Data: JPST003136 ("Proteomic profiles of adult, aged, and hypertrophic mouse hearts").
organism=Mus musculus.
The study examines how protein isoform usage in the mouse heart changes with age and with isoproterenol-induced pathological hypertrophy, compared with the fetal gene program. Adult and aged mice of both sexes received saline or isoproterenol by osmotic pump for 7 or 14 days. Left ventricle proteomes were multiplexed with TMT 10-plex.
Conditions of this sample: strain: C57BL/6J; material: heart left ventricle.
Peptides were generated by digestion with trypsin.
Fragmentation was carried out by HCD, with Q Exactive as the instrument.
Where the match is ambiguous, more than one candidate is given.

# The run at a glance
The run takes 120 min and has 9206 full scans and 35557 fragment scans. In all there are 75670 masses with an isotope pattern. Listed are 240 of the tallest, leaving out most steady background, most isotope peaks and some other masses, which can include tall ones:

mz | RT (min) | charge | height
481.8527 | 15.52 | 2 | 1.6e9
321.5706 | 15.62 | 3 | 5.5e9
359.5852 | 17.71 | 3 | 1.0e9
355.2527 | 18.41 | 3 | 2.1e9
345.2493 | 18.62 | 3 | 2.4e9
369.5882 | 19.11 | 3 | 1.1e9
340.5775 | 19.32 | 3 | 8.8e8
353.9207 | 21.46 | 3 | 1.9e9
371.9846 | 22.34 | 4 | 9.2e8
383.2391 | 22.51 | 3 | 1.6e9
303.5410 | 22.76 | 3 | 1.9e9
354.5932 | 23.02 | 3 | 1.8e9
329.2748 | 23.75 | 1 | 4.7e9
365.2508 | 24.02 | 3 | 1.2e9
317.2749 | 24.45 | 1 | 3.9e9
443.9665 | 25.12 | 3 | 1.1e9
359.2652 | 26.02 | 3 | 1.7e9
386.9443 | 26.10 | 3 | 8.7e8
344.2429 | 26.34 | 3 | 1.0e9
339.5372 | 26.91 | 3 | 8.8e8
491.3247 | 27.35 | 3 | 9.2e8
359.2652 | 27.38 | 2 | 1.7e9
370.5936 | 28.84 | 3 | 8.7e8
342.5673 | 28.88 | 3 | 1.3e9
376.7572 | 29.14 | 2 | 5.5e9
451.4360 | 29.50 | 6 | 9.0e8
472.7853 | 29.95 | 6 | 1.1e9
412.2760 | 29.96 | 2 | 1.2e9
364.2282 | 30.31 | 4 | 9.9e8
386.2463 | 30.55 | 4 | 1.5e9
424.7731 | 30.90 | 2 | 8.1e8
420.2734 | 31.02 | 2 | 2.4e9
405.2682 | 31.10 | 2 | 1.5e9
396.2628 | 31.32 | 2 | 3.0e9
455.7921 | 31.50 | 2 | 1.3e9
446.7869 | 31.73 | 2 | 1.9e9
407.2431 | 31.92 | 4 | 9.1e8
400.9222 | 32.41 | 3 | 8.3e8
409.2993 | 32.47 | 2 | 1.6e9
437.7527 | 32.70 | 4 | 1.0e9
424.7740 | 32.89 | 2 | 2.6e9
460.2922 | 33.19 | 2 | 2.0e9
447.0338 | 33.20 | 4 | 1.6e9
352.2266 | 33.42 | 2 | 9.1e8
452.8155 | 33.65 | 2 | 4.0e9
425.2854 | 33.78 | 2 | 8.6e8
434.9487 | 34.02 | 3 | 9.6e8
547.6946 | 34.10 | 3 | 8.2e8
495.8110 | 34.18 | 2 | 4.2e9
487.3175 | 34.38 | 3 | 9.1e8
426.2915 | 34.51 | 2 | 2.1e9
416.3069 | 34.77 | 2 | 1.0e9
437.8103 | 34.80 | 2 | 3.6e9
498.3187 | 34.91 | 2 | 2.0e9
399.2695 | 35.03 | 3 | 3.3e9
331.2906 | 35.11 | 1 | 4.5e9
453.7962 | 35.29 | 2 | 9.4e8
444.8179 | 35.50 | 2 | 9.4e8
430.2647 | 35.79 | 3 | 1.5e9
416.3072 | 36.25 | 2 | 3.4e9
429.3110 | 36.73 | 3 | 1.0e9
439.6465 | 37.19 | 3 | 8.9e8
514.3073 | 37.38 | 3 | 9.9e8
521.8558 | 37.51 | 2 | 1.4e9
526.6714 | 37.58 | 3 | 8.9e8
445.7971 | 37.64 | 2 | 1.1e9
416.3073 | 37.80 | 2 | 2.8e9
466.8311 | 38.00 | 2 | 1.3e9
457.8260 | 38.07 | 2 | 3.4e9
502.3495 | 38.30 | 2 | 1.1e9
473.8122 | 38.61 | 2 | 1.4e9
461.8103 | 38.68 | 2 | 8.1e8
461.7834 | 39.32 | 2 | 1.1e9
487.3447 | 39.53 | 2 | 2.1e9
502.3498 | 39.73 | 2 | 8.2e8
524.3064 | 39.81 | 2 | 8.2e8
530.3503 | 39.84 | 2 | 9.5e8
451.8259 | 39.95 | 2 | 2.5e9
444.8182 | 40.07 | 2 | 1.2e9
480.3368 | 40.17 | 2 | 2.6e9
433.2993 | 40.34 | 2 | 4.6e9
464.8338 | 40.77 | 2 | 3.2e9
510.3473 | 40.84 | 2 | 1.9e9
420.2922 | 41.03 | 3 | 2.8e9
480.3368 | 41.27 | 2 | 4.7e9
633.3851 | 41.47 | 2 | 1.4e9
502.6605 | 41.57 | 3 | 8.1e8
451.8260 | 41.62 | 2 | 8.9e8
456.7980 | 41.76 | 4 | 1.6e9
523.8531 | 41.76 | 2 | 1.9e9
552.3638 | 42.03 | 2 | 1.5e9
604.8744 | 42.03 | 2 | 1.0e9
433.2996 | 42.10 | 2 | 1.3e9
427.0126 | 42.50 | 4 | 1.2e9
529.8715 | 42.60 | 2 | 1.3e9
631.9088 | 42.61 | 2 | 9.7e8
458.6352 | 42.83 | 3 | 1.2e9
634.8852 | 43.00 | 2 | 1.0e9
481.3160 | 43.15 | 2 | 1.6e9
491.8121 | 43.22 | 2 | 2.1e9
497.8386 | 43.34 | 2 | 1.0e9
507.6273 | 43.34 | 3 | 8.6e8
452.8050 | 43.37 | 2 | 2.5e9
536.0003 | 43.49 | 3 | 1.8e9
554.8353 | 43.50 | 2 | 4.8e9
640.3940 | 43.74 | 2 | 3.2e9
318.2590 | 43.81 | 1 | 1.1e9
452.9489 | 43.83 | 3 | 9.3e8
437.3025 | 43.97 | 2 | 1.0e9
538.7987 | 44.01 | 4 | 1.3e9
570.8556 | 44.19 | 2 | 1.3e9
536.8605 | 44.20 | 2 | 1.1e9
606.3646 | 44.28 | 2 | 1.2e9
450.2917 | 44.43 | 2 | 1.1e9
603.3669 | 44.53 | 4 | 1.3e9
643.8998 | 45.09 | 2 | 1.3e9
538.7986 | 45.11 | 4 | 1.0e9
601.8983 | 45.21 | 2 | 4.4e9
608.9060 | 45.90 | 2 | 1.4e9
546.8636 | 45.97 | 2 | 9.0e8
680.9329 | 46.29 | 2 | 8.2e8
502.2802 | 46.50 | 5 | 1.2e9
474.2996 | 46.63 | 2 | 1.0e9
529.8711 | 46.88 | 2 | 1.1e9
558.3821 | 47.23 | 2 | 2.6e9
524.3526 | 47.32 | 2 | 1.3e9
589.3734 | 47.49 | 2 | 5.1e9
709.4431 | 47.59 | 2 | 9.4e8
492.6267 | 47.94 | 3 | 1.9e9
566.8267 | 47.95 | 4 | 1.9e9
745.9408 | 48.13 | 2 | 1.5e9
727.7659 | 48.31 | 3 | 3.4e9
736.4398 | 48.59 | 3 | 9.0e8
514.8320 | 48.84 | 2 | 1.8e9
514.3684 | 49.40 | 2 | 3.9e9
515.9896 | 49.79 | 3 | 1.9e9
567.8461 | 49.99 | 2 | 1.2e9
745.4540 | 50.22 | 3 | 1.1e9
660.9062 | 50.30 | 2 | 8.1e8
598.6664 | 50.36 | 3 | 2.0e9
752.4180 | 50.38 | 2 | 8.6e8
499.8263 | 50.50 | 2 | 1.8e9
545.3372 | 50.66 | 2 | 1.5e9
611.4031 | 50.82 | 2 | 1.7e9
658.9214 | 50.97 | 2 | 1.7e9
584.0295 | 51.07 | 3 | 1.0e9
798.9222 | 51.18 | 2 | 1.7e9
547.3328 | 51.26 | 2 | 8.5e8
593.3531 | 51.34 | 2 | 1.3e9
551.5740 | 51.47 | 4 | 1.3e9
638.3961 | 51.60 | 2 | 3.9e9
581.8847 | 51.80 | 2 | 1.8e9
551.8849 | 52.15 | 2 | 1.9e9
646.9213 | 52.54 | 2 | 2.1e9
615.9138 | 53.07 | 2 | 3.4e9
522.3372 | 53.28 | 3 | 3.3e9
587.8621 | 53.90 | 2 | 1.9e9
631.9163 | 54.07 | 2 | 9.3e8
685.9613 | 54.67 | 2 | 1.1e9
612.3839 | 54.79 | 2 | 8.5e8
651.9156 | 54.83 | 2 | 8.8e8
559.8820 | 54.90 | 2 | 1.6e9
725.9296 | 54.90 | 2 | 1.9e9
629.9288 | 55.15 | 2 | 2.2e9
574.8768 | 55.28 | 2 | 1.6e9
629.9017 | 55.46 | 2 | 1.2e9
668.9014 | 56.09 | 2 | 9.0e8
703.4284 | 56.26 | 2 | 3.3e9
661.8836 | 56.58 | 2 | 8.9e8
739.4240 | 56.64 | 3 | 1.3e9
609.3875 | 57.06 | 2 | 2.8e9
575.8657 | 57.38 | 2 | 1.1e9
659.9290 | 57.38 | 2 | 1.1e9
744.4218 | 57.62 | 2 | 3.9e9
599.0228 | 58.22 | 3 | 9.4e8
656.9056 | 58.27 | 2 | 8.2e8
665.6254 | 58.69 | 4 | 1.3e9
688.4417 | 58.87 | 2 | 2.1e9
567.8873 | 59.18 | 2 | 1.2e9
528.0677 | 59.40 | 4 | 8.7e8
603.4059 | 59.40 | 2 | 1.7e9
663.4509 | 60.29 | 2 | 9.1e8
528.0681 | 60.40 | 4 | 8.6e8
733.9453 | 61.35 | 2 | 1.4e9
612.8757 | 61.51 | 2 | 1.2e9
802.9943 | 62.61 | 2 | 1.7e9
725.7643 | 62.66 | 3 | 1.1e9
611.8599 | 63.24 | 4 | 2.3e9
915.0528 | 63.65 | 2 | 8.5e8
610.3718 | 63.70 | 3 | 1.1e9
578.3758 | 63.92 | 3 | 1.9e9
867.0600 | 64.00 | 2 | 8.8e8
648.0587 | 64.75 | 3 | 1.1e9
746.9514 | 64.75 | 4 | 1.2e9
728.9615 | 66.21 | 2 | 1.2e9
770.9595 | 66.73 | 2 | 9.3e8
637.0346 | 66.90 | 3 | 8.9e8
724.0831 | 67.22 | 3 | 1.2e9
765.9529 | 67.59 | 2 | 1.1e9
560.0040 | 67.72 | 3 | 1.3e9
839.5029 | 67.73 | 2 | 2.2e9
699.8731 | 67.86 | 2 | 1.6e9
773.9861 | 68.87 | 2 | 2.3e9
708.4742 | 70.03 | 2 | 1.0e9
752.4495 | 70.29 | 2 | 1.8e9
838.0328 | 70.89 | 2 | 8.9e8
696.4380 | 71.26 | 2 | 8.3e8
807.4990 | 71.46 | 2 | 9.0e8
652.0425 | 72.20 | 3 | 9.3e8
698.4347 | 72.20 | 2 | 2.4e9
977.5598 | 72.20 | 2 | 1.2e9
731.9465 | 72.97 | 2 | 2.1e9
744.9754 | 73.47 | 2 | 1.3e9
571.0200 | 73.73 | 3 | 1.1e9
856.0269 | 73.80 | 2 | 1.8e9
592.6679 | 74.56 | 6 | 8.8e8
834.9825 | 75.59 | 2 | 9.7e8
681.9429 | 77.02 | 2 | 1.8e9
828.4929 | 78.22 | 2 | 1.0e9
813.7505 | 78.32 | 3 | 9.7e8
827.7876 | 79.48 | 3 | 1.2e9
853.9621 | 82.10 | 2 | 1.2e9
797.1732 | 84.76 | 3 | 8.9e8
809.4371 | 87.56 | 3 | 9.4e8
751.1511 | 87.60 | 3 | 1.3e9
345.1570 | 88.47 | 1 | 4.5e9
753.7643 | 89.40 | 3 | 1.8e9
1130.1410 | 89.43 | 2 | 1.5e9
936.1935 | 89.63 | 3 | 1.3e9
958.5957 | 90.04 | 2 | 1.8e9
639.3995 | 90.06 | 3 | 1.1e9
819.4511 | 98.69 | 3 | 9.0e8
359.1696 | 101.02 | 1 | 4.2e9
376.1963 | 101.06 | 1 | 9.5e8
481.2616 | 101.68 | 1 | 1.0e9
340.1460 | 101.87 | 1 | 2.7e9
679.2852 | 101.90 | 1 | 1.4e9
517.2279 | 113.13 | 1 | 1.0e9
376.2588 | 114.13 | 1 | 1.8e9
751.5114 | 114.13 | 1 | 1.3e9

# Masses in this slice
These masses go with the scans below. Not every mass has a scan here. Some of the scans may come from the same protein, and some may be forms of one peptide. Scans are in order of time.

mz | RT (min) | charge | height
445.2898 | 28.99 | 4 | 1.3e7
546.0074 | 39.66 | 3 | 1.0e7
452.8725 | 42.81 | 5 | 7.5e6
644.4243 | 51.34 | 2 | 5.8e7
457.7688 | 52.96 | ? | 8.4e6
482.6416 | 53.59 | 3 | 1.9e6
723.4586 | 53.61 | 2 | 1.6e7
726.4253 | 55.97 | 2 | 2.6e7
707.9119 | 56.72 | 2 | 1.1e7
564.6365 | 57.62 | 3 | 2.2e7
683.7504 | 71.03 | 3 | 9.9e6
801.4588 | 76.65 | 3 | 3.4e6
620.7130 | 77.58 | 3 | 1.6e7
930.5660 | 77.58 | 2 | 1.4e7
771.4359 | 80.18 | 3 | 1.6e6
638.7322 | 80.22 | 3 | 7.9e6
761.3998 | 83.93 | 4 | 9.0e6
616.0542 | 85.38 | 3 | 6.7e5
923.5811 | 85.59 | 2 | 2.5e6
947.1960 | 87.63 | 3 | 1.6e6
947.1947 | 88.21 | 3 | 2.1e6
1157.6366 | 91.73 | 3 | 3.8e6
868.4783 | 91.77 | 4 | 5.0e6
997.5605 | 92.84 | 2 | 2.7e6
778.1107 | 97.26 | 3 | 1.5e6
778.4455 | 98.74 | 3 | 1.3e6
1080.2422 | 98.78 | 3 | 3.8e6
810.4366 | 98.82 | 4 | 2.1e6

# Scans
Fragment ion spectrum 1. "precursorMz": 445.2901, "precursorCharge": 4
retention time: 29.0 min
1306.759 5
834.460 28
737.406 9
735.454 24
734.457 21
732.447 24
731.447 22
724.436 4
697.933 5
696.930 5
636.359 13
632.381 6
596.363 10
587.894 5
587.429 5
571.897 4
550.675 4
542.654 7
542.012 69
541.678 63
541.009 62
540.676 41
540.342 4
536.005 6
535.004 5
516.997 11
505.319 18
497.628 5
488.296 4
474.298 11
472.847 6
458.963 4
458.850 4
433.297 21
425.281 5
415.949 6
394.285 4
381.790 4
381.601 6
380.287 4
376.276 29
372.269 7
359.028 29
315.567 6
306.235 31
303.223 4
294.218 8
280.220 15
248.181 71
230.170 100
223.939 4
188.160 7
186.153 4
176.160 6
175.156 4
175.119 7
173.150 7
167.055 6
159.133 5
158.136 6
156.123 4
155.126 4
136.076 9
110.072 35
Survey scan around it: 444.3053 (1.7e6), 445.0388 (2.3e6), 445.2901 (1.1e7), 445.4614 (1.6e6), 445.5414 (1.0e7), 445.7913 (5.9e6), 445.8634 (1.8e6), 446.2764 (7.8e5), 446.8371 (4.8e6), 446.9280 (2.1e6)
Shortlist:
1) (tmt)-K(tmt)K(tmt)PTMEK(tmt) 99%
From: Dystrophin (Dmd, P11531)
Interpreted peaks:
m/z 376.276: y1
m/z 505.319: y2
m/z 636.359: y3
m/z 737.406: y4
m/z 834.460: y5
m/z 596.363: y6^2+
m/z 587.429: b1
m/z 294.218: b1^2+
m/z 472.847: b2^2+
m/z 315.567: b2^3+
m/z 571.897: b4^2+
m/z 381.601: b4^3+
m/z 425.281: b5^3+
m/z 488.296: y2-NH3
m/z 230.170: cleaved tag

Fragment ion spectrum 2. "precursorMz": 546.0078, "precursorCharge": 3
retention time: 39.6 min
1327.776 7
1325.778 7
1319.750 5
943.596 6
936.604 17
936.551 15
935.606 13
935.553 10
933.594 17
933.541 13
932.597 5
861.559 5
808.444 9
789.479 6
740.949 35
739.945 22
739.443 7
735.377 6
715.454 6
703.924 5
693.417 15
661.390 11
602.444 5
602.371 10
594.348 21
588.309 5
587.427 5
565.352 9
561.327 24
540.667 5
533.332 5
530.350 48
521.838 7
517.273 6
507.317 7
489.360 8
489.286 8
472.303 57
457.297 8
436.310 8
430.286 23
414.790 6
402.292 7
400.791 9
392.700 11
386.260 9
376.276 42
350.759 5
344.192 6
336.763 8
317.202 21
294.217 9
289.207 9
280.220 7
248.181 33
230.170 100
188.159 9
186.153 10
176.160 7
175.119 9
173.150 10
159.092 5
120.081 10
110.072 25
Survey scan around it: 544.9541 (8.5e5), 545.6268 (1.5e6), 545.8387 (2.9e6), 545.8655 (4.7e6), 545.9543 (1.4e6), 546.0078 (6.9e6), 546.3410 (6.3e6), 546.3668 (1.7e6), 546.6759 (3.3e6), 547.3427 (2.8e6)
Shortlist:
1) (tmt)-K(tmt)LQDVSMK(tmt) 99%
From: Dystrophin (Dmd, P11531)
Interpreted peaks:
m/z 376.276: y1
m/z 507.317: y2
m/z 594.348: y3
m/z 693.417: y4
m/z 808.444: y5
m/z 587.427: b1
m/z 294.217: b1^2+
m/z 350.759: b2^2+
m/z 414.790: b3^2+
m/z 943.596: b4
m/z 472.303: b4^2+
m/z 521.838: b5^2+
m/z 565.352: b6^2+
m/z 230.170: cleaved tag

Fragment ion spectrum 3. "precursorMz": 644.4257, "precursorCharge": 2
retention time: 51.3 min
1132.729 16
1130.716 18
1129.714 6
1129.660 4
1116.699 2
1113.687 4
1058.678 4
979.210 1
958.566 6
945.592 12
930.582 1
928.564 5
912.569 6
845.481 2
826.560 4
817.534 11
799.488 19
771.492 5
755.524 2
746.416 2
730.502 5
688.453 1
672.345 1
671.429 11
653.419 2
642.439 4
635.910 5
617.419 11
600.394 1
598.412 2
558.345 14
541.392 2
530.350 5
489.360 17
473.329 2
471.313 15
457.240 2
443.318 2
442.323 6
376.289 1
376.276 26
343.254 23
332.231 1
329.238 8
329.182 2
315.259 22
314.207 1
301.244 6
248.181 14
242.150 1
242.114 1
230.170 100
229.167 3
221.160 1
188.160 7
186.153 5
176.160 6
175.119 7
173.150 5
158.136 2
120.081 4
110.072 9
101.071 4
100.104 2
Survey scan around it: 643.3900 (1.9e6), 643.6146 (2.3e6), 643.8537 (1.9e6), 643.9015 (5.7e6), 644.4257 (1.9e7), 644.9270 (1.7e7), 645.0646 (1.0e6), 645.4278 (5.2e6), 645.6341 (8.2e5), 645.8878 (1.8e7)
Shortlist:
1) (tmt)-IQSLQLK(tmt) 99%
From: Dystrophin (Dmd, P11531)
Interpreted peaks:
m/z 376.276: y1
m/z 489.360: y2
m/z 617.419: y3
m/z 730.502: y4
m/z 817.534: y5
m/z 945.592: y6
m/z 343.254: b1
m/z 471.313: b2
m/z 558.345: b3
m/z 671.429: b4
m/z 799.488: b5
m/z 912.569: b6
m/z 600.394: y3-NH3
m/z 928.564: y6-NH3
m/z 653.419: b4-H2O
m/z 315.259: a1
m/z 443.318: a2
m/z 530.350: a3
m/z 771.492: a5
m/z 635.910: p-NH3^2+
m/z 242.150: internal-LQ
m/z 329.182: internal-QSL
m/z 457.240: internal-QSLQ
m/z 101.071: immonium Q
m/z 230.170: cleaved tag

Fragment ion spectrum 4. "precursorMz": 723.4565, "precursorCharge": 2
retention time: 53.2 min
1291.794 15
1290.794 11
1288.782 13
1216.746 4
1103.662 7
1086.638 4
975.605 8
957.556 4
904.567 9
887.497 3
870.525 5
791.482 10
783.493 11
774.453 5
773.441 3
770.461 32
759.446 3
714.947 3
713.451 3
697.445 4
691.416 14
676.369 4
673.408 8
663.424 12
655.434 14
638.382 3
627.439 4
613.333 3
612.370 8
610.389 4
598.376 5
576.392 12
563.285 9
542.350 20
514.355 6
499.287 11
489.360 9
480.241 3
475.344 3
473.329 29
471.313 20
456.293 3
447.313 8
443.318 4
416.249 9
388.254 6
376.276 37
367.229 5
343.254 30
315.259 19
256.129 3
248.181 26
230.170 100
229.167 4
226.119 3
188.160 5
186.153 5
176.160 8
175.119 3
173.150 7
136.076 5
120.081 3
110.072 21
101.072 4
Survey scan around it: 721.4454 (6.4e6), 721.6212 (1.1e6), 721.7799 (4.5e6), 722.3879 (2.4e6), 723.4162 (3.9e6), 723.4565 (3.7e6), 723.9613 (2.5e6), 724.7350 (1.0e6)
Shortlist:
1) (tmt)-LQALQSSLK(tmt) 99%
From: Dystrophin (Dmd, P11531)
Interpreted peaks:
m/z 376.276: y1
m/z 489.360: y2
m/z 576.392: y3
m/z 663.424: y4
m/z 791.482: y5
m/z 904.567: y6
m/z 975.605: y7
m/z 1103.662: y8
m/z 343.254: b1
m/z 471.313: b2
m/z 542.350: b3
m/z 655.434: b4
m/z 783.493: b5
m/z 870.525: b6
m/z 957.556: b7
m/z 774.453: y5-NH3
m/z 1086.638: y8-NH3
m/z 315.259: a1
m/z 443.318: a2
m/z 514.355: a3
m/z 627.439: a4
m/z 714.947: p-NH3^2+
m/z 101.072: immonium Q
m/z 230.170: cleaved tag

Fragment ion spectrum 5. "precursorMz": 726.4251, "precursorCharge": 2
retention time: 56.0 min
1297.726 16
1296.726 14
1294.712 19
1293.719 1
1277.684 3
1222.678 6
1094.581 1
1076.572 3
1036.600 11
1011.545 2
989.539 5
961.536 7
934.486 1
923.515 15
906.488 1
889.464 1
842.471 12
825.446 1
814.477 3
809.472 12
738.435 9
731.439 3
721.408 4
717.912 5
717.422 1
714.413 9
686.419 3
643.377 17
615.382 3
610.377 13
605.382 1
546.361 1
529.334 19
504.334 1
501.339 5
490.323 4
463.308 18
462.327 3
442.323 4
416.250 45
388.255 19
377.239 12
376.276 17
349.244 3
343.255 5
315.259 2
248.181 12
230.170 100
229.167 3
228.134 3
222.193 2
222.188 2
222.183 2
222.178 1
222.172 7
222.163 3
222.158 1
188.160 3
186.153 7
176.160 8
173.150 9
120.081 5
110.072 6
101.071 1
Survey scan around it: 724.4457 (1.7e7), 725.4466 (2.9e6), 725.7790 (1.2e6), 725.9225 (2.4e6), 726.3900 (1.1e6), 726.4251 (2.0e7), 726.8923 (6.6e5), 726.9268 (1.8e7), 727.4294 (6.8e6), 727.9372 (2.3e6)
Shortlist:
1) (tmt)-WINAQFSK(tmt) 99%
From: Dystrophin (Dmd, P11531)
Interpreted peaks:
m/z 376.276: y1
m/z 463.308: y2
m/z 610.377: y3
m/z 738.435: y4
m/z 809.472: y5
m/z 923.515: y6
m/z 1036.600: y7
m/z 416.250: b1
m/z 529.334: b2
m/z 643.377: b3
m/z 714.413: b4
m/z 842.471: b5
m/z 989.539: b6
m/z 1076.572: b7
m/z 721.408: y4-NH3
m/z 906.488: y6-NH3
m/z 825.446: b5-NH3
m/z 388.255: a1
m/z 501.339: a2
m/z 615.382: a3
m/z 686.419: a4
m/z 814.477: a5
m/z 717.422: p-H2O^2+
m/z 717.912: p-NH3^2+
m/z 228.134: internal-IN
m/z 101.071: immonium Q
m/z 120.081: immonium F
m/z 230.170: cleaved tag

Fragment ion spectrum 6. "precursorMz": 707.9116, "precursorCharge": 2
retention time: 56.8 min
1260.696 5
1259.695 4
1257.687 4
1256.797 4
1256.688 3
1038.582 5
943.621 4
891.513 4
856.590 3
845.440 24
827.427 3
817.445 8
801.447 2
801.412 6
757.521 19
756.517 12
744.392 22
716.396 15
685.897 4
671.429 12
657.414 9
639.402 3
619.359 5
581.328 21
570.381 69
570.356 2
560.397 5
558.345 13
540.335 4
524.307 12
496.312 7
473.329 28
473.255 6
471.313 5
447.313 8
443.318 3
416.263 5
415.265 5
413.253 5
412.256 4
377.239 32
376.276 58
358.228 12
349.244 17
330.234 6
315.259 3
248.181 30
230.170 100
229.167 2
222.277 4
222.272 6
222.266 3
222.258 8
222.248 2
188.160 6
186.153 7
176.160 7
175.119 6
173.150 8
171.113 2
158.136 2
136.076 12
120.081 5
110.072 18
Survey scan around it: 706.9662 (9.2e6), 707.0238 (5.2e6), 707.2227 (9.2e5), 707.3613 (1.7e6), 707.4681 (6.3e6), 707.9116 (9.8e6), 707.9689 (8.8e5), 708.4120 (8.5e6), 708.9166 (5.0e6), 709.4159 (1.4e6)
Shortlist:
1) (tmt)-FFGYTPPK(tmt) 99%
From: Histidine-rich glycoprotein (Hrg, Q9ESB3)
Interpreted peaks:
m/z 376.276: y1
m/z 473.329: y2
m/z 570.381: y3
m/z 671.429: y4
m/z 891.513: y6
m/z 1038.582: y7
m/z 377.239: b1
m/z 524.307: b2
m/z 581.328: b3
m/z 744.392: b4
m/z 845.440: b5
m/z 827.427: b5-H2O
m/z 349.244: a1
m/z 496.312: a2
m/z 716.396: a4
m/z 817.445: a5
m/z 120.081: immonium F
m/z 136.076: immonium Y
m/z 230.170: cleaved tag
Likely also present: (tmt)-QLSVPVIAK(tmt) [z=2] - y2 447.313, b2 471.313, b3 558.345, y3 560.397, b4 657.414, y5 756.517

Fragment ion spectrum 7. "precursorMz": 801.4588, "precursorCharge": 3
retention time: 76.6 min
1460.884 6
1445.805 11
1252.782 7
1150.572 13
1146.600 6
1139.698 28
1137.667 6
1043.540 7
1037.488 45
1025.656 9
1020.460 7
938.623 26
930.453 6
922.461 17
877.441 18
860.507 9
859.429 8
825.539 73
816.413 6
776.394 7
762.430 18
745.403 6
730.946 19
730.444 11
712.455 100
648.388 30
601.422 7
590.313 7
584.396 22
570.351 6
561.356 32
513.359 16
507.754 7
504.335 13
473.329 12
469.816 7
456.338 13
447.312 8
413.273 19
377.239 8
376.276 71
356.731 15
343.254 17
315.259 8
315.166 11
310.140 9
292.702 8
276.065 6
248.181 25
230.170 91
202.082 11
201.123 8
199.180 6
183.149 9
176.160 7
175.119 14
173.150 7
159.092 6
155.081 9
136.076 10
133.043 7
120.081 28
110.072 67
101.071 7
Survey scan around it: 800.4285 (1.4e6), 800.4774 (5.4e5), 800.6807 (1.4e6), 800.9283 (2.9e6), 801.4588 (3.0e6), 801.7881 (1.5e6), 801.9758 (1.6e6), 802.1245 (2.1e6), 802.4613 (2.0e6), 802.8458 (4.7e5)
Shortlist:
1) (tmt)-LLGAQLLSGGLIDC(cam)NSGQK(tmt) 99%
From: Dystonin (Dst, Q91ZU6)
Interpreted peaks:
m/z 376.276: y1
m/z 504.335: y2
m/z 561.356: y3
m/z 648.388: y4
m/z 762.430: y5
m/z 922.461: y6
m/z 1037.488: y7
m/z 1150.572: y8
m/z 343.254: b1
m/z 456.338: b2
m/z 513.359: b3
m/z 584.396: b4
m/z 712.455: b5
m/z 825.539: b6
m/z 938.623: b7
m/z 1025.656: b8
m/z 1139.698: b10
m/z 1252.782: b11
m/z 745.403: y5-NH3
m/z 1020.460: y7-NH3
m/z 315.259: a1
m/z 201.123: internal-LS
m/z 202.082: internal-NS
m/z 276.065: internal-DC(cam)
m/z 315.166: internal-LSGG
m/z 101.071: immonium Q
m/z 133.043: immonium C(cam)
m/z 230.170: cleaved tag

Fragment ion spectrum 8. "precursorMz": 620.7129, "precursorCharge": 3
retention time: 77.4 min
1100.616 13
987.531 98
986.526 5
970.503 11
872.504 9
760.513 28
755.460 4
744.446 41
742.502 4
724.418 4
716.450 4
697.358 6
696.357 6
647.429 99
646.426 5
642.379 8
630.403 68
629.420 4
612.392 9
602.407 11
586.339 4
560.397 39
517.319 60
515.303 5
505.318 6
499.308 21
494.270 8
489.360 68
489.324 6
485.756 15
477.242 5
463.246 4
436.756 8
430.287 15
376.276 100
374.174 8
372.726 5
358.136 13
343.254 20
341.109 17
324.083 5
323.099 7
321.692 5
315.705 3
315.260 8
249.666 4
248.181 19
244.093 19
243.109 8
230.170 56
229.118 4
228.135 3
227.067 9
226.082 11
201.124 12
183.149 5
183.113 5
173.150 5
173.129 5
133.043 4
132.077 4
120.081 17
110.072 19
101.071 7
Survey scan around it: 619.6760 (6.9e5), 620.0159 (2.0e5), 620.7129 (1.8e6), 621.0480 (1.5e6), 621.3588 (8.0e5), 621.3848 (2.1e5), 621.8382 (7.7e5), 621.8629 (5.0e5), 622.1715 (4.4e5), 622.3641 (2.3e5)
Shortlist:
1) (tmt)-LSSLNQDLLSALK(tmt) 99%
From: Dystrophin (Dmd, P11531)
Interpreted peaks:
m/z 376.276: y1
m/z 489.360: y2
m/z 560.397: y3
m/z 647.429: y4
m/z 760.513: y5
m/z 343.254: b1
m/z 430.287: b2
m/z 517.319: b3
m/z 630.403: b4
m/z 744.446: b5
m/z 872.504: b6
m/z 987.531: b7
m/z 1100.616: b8
m/z 629.420: y4-H2O
m/z 315.705: y4-NH3^2+
m/z 742.502: y5-H2O
m/z 499.308: b3-H2O
m/z 612.392: b4-H2O
m/z 970.503: b7-NH3
m/z 315.260: a1
m/z 489.324: a3
m/z 602.407: a4
m/z 716.450: a5
m/z 173.129: internal-SL-CO
m/z 183.113: internal-SL-H2O
m/z 201.124: internal-SL
m/z 228.135: internal-LN
m/z 229.118: internal-DL
m/z 243.109: internal-NQ
m/z 244.093: internal-QD
m/z 358.136: internal-NQD
m/z 101.071: immonium Q
m/z 230.170: cleaved tag

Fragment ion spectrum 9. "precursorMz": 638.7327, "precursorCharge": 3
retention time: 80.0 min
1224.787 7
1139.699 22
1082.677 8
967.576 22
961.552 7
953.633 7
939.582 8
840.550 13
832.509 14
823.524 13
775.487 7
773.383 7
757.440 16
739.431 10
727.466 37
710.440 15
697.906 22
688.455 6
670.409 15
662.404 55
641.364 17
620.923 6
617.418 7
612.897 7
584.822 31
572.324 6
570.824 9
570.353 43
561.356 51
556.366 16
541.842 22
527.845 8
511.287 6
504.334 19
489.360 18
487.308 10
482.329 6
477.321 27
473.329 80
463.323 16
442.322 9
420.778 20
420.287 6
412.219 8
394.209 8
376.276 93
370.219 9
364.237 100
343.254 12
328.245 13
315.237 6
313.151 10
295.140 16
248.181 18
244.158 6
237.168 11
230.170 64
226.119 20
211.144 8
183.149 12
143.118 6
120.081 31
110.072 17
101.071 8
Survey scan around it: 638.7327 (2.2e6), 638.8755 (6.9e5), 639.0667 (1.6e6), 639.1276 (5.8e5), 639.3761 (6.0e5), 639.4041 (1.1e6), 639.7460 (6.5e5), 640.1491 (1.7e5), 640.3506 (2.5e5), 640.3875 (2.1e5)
Shortlist:
1) (tmt)-RLLDLLEGLTGQK(tmt) 99%
From: Dystrophin (Dmd, P11531)
Interpreted peaks:
m/z 376.276: y1
m/z 504.334: y2
m/z 561.356: y3
m/z 662.404: y4
m/z 775.487: y5
m/z 832.509: y6
m/z 961.552: y7
m/z 727.466: b4
m/z 364.237: b4^2+
m/z 840.550: b5
m/z 420.778: b5^2+
m/z 953.633: b6
m/z 477.321: b6^2+
m/z 1082.677: b7
m/z 541.842: b7^2+
m/z 1139.699: b8
m/z 570.353: b8^2+
m/z 487.308: y2-NH3
m/z 244.158: y2-NH3^2+
m/z 482.329: b2-NH3
m/z 710.440: b4-NH3
m/z 823.524: b5-NH3
m/z 101.071: immonium Q
m/z 230.170: cleaved tag

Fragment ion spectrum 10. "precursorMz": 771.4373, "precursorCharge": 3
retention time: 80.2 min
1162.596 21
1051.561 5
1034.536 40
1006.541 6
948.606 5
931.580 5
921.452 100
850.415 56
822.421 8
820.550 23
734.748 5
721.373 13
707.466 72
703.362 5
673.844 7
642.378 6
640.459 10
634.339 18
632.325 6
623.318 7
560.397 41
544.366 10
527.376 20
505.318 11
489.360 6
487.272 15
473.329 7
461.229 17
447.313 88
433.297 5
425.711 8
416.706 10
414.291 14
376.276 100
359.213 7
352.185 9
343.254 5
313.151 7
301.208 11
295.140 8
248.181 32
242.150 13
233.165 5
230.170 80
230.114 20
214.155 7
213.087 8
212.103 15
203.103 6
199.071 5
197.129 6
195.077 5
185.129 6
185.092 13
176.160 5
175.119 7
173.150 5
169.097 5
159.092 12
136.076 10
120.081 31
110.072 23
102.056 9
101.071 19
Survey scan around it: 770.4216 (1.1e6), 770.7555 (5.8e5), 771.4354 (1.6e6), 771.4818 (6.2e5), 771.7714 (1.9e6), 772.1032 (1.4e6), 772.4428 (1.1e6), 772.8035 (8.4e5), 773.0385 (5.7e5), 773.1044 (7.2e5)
Shortlist:
1) (tmt)-EQFSEALQTTQIFLAK(tmt) 99%
From: Dystonin (Dst, Q91ZU6)
Interpreted peaks:
m/z 376.276: y1
m/z 447.313: y2
m/z 560.397: y3
m/z 707.466: y4
m/z 820.550: y5
m/z 948.606: y6
m/z 359.213: b1
m/z 487.272: b2
m/z 634.339: b3
m/z 721.373: b4
m/z 850.415: b5
m/z 921.452: b6
m/z 1034.536: b7
m/z 1162.596: b8
m/z 931.580: y6-NH3
m/z 703.362: b4-H2O
m/z 822.421: a5
m/z 1006.541: a7
m/z 185.092: internal-TT-H2O
m/z 185.129: internal-AL
m/z 203.103: internal-TT
m/z 212.103: internal-QT-H2O
m/z 214.155: internal-LQ-CO
m/z 230.114: internal-QT
m/z 242.150: internal-LQ
m/z 101.071: immonium Q
m/z 102.056: immonium E
m/z 120.081: immonium F
m/z 230.170: cleaved tag

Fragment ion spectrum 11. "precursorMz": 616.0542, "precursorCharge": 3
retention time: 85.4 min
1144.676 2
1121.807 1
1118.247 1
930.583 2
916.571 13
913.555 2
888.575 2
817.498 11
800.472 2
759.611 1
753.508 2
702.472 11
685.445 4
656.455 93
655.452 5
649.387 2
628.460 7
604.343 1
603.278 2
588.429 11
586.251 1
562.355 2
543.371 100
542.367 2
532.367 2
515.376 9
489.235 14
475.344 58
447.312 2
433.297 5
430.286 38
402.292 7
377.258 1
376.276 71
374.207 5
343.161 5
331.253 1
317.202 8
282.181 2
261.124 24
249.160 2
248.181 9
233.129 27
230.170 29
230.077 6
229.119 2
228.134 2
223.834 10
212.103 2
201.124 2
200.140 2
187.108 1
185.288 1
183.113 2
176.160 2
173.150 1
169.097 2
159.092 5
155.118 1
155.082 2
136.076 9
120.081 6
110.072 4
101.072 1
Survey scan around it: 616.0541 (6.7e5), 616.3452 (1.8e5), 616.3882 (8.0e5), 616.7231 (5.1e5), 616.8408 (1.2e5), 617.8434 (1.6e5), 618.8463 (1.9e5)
Shortlist:
1) (tmt)-SLLIPYLDNLVK(tmt) 99%
From: Importin-5 (Ipo5, Q8BKC5)
Interpreted peaks:
m/z 376.276: y1
m/z 475.344: y2
m/z 588.429: y3
m/z 702.472: y4
m/z 817.498: y5
m/z 930.583: y6
m/z 317.202: b1
m/z 430.286: b2
m/z 543.371: b3
m/z 656.455: b4
m/z 753.508: b5
m/z 916.571: b6
m/z 1144.676: b8
m/z 685.445: y4-NH3
m/z 800.472: y5-NH3
m/z 913.555: y6-NH3
m/z 402.292: a2
m/z 515.376: a3
m/z 628.460: a4
m/z 888.575: a6
m/z 200.140: internal-NL-CO
m/z 201.124: internal-LD-CO
m/z 228.134: internal-NL
m/z 229.119: internal-LD
m/z 230.077: internal-DN
m/z 233.129: internal-PY-CO
m/z 261.124: internal-PY
m/z 343.161: internal-LDN
m/z 374.207: internal-IPY
m/z 489.235: internal-PYLD
m/z 603.278: internal-PYLDN
m/z 136.076: immonium Y
m/z 230.170: cleaved tag

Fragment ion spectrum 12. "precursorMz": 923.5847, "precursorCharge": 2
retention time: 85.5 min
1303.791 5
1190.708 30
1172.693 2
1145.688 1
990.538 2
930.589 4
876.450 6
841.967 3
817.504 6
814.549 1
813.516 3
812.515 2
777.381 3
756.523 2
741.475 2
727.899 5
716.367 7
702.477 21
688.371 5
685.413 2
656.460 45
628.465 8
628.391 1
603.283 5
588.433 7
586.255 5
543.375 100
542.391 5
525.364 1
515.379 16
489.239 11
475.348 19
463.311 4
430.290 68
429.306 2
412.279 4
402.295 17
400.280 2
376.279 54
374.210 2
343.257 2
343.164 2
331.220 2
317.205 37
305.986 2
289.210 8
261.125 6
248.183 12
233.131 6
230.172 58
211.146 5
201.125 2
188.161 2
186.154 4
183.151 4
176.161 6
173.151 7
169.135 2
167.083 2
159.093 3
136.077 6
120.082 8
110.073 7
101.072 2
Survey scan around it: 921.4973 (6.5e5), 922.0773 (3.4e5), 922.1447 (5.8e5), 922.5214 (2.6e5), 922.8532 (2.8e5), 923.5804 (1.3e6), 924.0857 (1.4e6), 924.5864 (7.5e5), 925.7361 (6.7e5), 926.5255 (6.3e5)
The same neutral mass as scan 11, in a different charge state and at about the same time. Recurring here: scan 11's b3, b4, y1, y2, y3, y4, y5 and y6.
Shortlist:
1) (tmt)-SLLIPYLDNLVK(tmt) 90%
From: Importin-5 (Ipo5, Q8BKC5)
Interpreted peaks:
m/z 376.279: y1
m/z 475.348: y2
m/z 588.433: y3
m/z 702.477: y4
m/z 817.504: y5
m/z 930.589: y6
m/z 1190.708: y8
m/z 1303.791: y9
m/z 317.205: b1
m/z 430.290: b2
m/z 543.375: b3
m/z 656.460: b4
m/z 1172.693: y8-H2O
m/z 412.279: b2-H2O
m/z 525.364: b3-H2O
m/z 289.210: a1
m/z 402.295: a2
m/z 515.379: a3
m/z 628.465: a4
m/z 183.151: internal-IP-CO
m/z 211.146: internal-IP
m/z 233.131: internal-PY-CO
m/z 261.125: internal-PY
m/z 343.164: internal-LDN
m/z 374.210: internal-IPY
m/z 489.239: internal-PYLD
m/z 603.283: internal-PYLDN
m/z 716.367: internal-PYLDNL
m/z 136.077: immonium Y
m/z 230.172: cleaved tag

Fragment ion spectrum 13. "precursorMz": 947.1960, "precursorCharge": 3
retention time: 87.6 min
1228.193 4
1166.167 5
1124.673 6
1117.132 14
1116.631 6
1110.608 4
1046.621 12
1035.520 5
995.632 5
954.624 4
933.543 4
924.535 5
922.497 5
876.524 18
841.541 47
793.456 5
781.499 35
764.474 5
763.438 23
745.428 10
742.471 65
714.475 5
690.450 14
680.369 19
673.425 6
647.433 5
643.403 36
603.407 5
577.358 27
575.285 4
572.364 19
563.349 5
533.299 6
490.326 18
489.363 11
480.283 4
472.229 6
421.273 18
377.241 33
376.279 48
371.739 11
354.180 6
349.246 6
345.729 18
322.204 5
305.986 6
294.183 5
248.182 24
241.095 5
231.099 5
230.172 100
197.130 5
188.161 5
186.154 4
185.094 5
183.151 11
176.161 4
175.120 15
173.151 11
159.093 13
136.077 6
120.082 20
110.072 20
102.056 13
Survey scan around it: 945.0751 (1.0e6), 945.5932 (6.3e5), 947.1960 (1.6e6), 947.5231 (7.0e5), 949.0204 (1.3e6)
Shortlist:
1) (tmt)-FLSWITEAETTANVLQDASRK(tmt) isolated at M+1 85%
2) none of these 15%
From: Dystrophin (Dmd, P11531)
Interpreted peaks:
m/z 376.279: y1
m/z 690.450: y4
m/z 345.729: y4^2+
m/z 933.543: y6
m/z 1046.621: y7
m/z 377.241: b1
m/z 490.326: b2
m/z 577.358: b3
m/z 763.438: b4
m/z 876.524: b5
m/z 673.425: y4-NH3
m/z 922.497: y15-H2O^2+
m/z 745.428: b4-H2O
m/z 349.246: a1
m/z 102.056: immonium E
m/z 120.082: immonium F
m/z 159.093: immonium W
m/z 230.172: cleaved tag

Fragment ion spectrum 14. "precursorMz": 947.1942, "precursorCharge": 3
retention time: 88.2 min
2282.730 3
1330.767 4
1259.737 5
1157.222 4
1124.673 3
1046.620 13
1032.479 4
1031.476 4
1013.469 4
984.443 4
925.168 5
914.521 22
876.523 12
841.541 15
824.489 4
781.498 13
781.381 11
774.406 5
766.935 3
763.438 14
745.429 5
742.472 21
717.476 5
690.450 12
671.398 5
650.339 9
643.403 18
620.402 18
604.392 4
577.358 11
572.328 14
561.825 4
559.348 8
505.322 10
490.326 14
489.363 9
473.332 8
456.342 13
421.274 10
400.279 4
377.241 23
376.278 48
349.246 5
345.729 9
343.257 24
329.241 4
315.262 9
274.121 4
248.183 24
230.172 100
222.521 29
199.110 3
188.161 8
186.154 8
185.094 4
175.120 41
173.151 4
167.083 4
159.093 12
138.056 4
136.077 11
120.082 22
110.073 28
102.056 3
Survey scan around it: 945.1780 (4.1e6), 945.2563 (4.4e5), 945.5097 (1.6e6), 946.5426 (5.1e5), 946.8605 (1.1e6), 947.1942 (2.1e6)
Shortlist:
1) (tmt)-FLSWITEAETTANVLQDASRK(tmt) isolated at M+1 90%
From: Dystrophin (Dmd, P11531)
Interpreted peaks:
m/z 376.278: y1
m/z 690.450: y4
m/z 345.729: y4^2+
m/z 1046.620: y7
m/z 1259.737: y9
m/z 1330.767: y10
m/z 766.935: y12^2+
m/z 377.241: b1
m/z 490.326: b2
m/z 577.358: b3
m/z 763.438: b4
m/z 876.523: b5
m/z 559.348: b3-H2O
m/z 745.429: b4-H2O
m/z 349.246: a1
m/z 102.056: immonium E
m/z 120.082: immonium F
m/z 159.093: immonium W
m/z 230.172: cleaved tag

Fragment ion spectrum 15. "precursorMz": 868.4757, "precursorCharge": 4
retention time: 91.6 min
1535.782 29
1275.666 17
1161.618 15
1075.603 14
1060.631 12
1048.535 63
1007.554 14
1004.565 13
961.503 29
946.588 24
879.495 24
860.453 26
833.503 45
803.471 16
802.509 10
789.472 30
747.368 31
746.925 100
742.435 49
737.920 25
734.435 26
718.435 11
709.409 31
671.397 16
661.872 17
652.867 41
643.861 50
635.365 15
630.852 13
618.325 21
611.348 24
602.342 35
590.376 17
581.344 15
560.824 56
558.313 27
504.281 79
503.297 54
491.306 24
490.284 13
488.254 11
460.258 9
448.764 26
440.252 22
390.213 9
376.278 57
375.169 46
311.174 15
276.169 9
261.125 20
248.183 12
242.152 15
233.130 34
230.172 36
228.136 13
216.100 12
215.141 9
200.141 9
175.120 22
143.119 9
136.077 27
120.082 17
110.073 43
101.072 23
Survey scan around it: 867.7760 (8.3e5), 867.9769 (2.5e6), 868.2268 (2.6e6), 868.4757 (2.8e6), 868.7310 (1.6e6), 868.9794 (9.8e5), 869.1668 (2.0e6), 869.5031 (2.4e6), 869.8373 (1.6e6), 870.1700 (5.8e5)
Shortlist:
1) (tmt)-VNDLAHQLTTLGIQLSPYNLSTLEDLNTR isolated at M+2 98%
From: Dystrophin (Dmd, P11531)
Interpreted peaks:
m/z 175.120: y1
m/z 276.169: y2
m/z 390.213: y3
m/z 503.297: y4
m/z 618.325: y5
m/z 747.368: y6
m/z 860.453: y7
m/z 961.503: y8
m/z 1048.535: y9
m/z 1161.618: y10
m/z 1275.666: y11
m/z 1535.782: y13
m/z 558.313: b3
m/z 671.397: b4
m/z 742.435: b5
m/z 879.495: b6
m/z 440.252: b6^2+
m/z 1007.554: b7
m/z 504.281: b7^2+
m/z 560.824: b8^2+
m/z 611.348: b9^2+
m/z 661.872: b10^2+
m/z 746.925: b12^2+
m/z 803.471: b13^2+
m/z 602.342: b9-H2O^2+
m/z 652.867: b10-H2O^2+
m/z 709.409: b11-H2O^2+
m/z 737.920: b12-H2O^2+
m/z 200.141: internal-NL-CO
m/z 215.141: internal-LT
m/z 216.100: internal-NT
m/z 228.136: internal-NL
m/z 233.130: internal-PY-CO
m/z 242.152: internal-QL
m/z 261.125: internal-PY
m/z 375.169: internal-PYN
m/z 488.254: internal-PYNL
m/z 101.072: immonium Q
m/z 110.073: immonium H
m/z 136.077: immonium Y
m/z 230.172: cleaved tag

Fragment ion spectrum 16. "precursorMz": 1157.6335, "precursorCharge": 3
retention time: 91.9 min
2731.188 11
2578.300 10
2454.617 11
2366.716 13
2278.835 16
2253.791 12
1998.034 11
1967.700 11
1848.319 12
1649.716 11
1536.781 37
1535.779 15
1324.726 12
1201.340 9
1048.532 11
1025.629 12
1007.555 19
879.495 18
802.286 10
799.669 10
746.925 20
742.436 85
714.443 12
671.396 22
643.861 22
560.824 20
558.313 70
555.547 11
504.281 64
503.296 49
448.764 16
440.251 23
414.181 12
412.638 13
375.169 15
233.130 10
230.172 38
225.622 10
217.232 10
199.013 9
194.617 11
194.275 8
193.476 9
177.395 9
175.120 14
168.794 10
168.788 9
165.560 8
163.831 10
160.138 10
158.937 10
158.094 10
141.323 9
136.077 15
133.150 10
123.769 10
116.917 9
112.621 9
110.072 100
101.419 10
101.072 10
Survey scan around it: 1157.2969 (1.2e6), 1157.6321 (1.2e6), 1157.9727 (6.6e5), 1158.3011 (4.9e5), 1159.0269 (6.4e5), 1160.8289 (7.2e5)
Shortlist:
1) (tmt)-VNDLAHQLTTLGIQLSPYNLSTLEDLNTR isolated at M+2 85%
2) none of these 15%
From: Dystrophin (Dmd, P11531)
Interpreted peaks:
m/z 175.120: y1
m/z 503.296: y4
m/z 1048.532: y9
m/z 1535.779: y13
m/z 558.313: b3
m/z 671.396: b4
m/z 742.436: b5
m/z 879.495: b6
m/z 440.251: b6^2+
m/z 1007.555: b7
m/z 504.281: b7^2+
m/z 560.824: b8^2+
m/z 746.925: b12^2+
m/z 158.094: y1-NH3
m/z 714.443: a5
m/z 375.169: internal-PYN
m/z 101.072: immonium Q
m/z 110.072: immonium H
m/z 136.077: immonium Y
m/z 230.172: cleaved tag
m/z 1536.781: y13 isotope

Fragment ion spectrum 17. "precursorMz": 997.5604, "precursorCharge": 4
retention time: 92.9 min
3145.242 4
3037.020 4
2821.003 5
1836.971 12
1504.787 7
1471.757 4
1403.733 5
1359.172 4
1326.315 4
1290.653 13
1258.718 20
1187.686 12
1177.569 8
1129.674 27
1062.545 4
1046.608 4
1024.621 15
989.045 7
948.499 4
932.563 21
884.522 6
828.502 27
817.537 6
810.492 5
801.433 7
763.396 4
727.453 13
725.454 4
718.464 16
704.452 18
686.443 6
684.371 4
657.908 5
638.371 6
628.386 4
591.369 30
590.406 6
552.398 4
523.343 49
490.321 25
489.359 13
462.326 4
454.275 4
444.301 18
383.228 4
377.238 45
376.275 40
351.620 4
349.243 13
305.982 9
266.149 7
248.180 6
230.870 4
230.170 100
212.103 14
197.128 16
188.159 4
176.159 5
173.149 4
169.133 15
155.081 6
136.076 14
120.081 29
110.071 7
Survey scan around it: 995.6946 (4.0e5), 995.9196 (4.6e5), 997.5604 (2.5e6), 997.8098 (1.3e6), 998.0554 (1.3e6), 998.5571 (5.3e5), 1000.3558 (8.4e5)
Shortlist:
1) (tmt)-LTPSVTPVYAPGFPSVVAPNFSLGVEPNSLQTLK(tmt) isolated at M+2 85%
2) none of these 15%
From: Dystonin (Dst, Q91ZU6)
Interpreted peaks:
m/z 376.275: y1
m/z 489.359: y2
m/z 590.406: y3
m/z 718.464: y4
m/z 1129.674: y8
m/z 444.301: b2
m/z 628.386: b4
m/z 727.453: b5
m/z 828.502: b6
m/z 1024.621: b8
m/z 1187.686: b9
m/z 1258.718: b10
m/z 523.343: b3-H2O
m/z 810.492: b6-H2O
m/z 383.228: internal-PSVV
m/z 120.081: immonium F
m/z 136.076: immonium Y
m/z 230.170: cleaved tag

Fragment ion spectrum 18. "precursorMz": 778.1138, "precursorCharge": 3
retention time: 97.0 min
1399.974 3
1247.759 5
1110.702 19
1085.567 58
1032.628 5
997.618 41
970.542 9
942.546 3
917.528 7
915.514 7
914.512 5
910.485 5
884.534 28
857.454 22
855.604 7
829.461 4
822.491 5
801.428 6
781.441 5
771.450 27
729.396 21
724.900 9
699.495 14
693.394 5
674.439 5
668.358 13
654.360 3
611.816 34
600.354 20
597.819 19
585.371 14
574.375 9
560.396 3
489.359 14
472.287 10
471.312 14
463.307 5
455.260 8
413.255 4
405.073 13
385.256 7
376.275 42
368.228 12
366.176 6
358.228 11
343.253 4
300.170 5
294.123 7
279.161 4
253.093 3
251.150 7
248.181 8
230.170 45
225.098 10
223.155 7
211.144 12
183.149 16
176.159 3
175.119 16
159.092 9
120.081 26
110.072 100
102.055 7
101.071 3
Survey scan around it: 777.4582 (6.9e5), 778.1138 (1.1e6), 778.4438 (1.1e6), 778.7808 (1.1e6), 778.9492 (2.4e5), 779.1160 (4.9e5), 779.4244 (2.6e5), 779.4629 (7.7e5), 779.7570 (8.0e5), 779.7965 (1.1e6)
Shortlist:
1) (tmt)-QLEEQLDHLLLWLSPIR 99%
From: Dystrophin (Dmd, P11531)
Interpreted peaks:
m/z 175.119: y1
m/z 385.256: y3
m/z 472.287: y4
m/z 585.371: y5
m/z 771.450: y6
m/z 884.534: y7
m/z 997.618: y8
m/z 1110.702: y9
m/z 1247.759: y10
m/z 358.228: b1
m/z 471.312: b2
m/z 600.354: b3
m/z 729.396: b4
m/z 857.454: b5
m/z 970.542: b6
m/z 1085.567: b7
m/z 611.816: b8^2+
m/z 668.358: b9^2+
m/z 724.900: b10^2+
m/z 781.441: b11^2+
m/z 368.228: y3-NH3
m/z 455.260: y4-NH3
m/z 829.461: a5
m/z 942.546: a6
m/z 183.149: internal-PI-CO
m/z 211.144: internal-PI
m/z 223.155: internal-HL-CO
m/z 225.098: internal-DH-CO
m/z 251.150: internal-HL
m/z 253.093: internal-DH
m/z 300.170: internal-LW
m/z 366.176: internal-LDH
m/z 413.255: internal-LLW
m/z 101.071: immonium Q
m/z 102.055: immonium E
m/z 110.072: immonium H
m/z 159.092: immonium W
m/z 230.170: cleaved tag

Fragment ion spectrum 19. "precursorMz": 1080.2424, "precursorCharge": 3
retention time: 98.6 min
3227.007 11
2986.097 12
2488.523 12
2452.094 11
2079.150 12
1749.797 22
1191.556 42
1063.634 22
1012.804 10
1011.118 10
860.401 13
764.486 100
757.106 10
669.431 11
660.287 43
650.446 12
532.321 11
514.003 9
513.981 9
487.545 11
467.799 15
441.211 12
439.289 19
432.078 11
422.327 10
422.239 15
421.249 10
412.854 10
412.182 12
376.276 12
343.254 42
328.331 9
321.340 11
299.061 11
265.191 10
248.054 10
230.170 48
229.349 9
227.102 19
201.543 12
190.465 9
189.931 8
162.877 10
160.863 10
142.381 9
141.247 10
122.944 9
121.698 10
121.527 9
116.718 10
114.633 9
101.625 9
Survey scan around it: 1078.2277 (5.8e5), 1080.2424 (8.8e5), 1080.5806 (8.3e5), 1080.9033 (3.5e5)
Shortlist:
1) (tmt)-LPPLNIGEVLTLPEANFPSFSLPNC(cam)NR 90%
From: Histidine-rich glycoprotein (Hrg, Q9ESB3)
Interpreted peaks:
m/z 660.287: y5
m/z 860.401: y7
m/z 1191.556: y10
m/z 1749.797: y15
m/z 343.254: b1
m/z 650.446: b4
m/z 764.486: b5
m/z 1063.634: b8
m/z 412.182: internal-PEAN
m/z 422.239: internal-PPLN
m/z 230.170: cleaved tag

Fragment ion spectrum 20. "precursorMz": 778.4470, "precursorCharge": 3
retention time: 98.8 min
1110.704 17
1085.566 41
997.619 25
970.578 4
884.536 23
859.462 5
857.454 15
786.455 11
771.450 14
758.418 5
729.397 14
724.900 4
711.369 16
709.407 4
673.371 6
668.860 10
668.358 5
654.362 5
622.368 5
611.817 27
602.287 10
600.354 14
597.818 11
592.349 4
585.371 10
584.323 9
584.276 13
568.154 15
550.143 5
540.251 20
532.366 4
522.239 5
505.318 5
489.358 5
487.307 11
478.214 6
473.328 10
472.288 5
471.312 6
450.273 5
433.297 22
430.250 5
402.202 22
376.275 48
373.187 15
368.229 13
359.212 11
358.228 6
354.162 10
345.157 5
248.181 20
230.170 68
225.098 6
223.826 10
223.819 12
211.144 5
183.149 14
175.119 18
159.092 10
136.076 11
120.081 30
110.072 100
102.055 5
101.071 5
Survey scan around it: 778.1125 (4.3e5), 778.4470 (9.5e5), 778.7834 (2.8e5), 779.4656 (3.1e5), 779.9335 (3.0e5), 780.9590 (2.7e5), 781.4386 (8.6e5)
Shortlist:
1) (tmt)-QLEEQLDHLLLWLSPIR isolated at M+1 99%
From: Dystrophin (Dmd, P11531)
Interpreted peaks:
m/z 175.119: y1
m/z 472.288: y4
m/z 585.371: y5
m/z 771.450: y6
m/z 884.536: y7
m/z 997.619: y8
m/z 1110.704: y9
m/z 358.228: b1
m/z 471.312: b2
m/z 600.354: b3
m/z 729.397: b4
m/z 857.454: b5
m/z 1085.566: b7
m/z 611.817: b8^2+
m/z 668.358: b9^2+
m/z 724.900: b10^2+
m/z 368.229: y3-NH3
m/z 183.149: internal-PI-CO
m/z 211.144: internal-PI
m/z 101.071: immonium Q
m/z 102.055: immonium E
m/z 110.072: immonium H
m/z 159.092: immonium W
m/z 230.170: cleaved tag
m/z 668.860: b9^2+ isotope

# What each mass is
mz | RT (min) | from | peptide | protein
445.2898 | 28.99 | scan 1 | (tmt)-K(tmt)K(tmt)PTMEK(tmt) | Dmd
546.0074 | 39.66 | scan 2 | (tmt)-K(tmt)LQDVSMK(tmt) | Dmd
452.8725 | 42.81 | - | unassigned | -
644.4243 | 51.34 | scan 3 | (tmt)-IQSLQLK(tmt) | Dmd
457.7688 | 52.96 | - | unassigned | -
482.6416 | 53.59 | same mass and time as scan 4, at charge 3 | (tmt)-LQALQSSLK(tmt) | Dmd
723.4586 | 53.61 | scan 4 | (tmt)-LQALQSSLK(tmt) | Dmd
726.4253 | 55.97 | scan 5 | (tmt)-WINAQFSK(tmt) | Dmd
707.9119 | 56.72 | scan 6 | (tmt)-FFGYTPPK(tmt) | Hrg
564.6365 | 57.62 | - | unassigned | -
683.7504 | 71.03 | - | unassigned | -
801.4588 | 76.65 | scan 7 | (tmt)-LLGAQLLSGGLIDC(cam)NSGQK(tmt) | Dst
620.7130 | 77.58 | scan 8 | (tmt)-LSSLNQDLLSALK(tmt) | Dmd
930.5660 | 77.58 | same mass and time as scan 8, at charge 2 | (tmt)-LSSLNQDLLSALK(tmt) | Dmd
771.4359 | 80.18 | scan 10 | (tmt)-EQFSEALQTTQIFLAK(tmt) | Dst
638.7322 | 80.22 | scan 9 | (tmt)-RLLDLLEGLTGQK(tmt) | Dmd
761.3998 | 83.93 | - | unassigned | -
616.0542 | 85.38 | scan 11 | (tmt)-SLLIPYLDNLVK(tmt) | Ipo5
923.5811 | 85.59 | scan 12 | (tmt)-SLLIPYLDNLVK(tmt) | Ipo5
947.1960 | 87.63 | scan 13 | (tmt)-FLSWITEAETTANVLQDASRK(tmt) isolated at M+1 | Dmd
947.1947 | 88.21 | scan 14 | (tmt)-FLSWITEAETTANVLQDASRK(tmt) isolated at M+1 | Dmd
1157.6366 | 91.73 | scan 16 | (tmt)-VNDLAHQLTTLGIQLSPYNLSTLEDLNTR isolated at M+2 | Dmd
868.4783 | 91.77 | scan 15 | (tmt)-VNDLAHQLTTLGIQLSPYNLSTLEDLNTR isolated at M+2 | Dmd
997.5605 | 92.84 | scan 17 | (tmt)-LTPSVTPVYAPGFPSVVAPNFSLGVEPNSLQTLK(tmt) isolated at M+2 | Dst
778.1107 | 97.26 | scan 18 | (tmt)-QLEEQLDHLLLWLSPIR | Dmd
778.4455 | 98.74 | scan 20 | (tmt)-QLEEQLDHLLLWLSPIR isolated at M+1 | Dmd
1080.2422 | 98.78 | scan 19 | (tmt)-LPPLNIGEVLTLPEANFPSFSLPNC(cam)NR | Hrg
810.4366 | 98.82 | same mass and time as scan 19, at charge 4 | (tmt)-LPPLNIGEVLTLPEANFPSFSLPNC(cam)NR | Hrg

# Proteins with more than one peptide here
- Scans 1, 2, 3, 4, 5, 8, 9, 13, 14, 15, 16, 18 and 20: 10 peptides of Dystrophin (Dmd, P11531). These scans cover residues 24-31, 49-61, 615-634, 894-900, 984-992, 1452-1459, 2325-2341, 2694-2714 and 2988-3016 of its 3678 residues.
- Scans 6 and 19: 2 peptides of Histidine-rich glycoprotein (Hrg, Q9ESB3). These scans cover residues 461-487 and 518-525 of its 525 residues.
- Scans 7, 10 and 17: 3 peptides of Dystonin (Dst, Q91ZU6). These scans cover residues 547-580, 1485-1500 and 1773-1791 of its 7393 residues.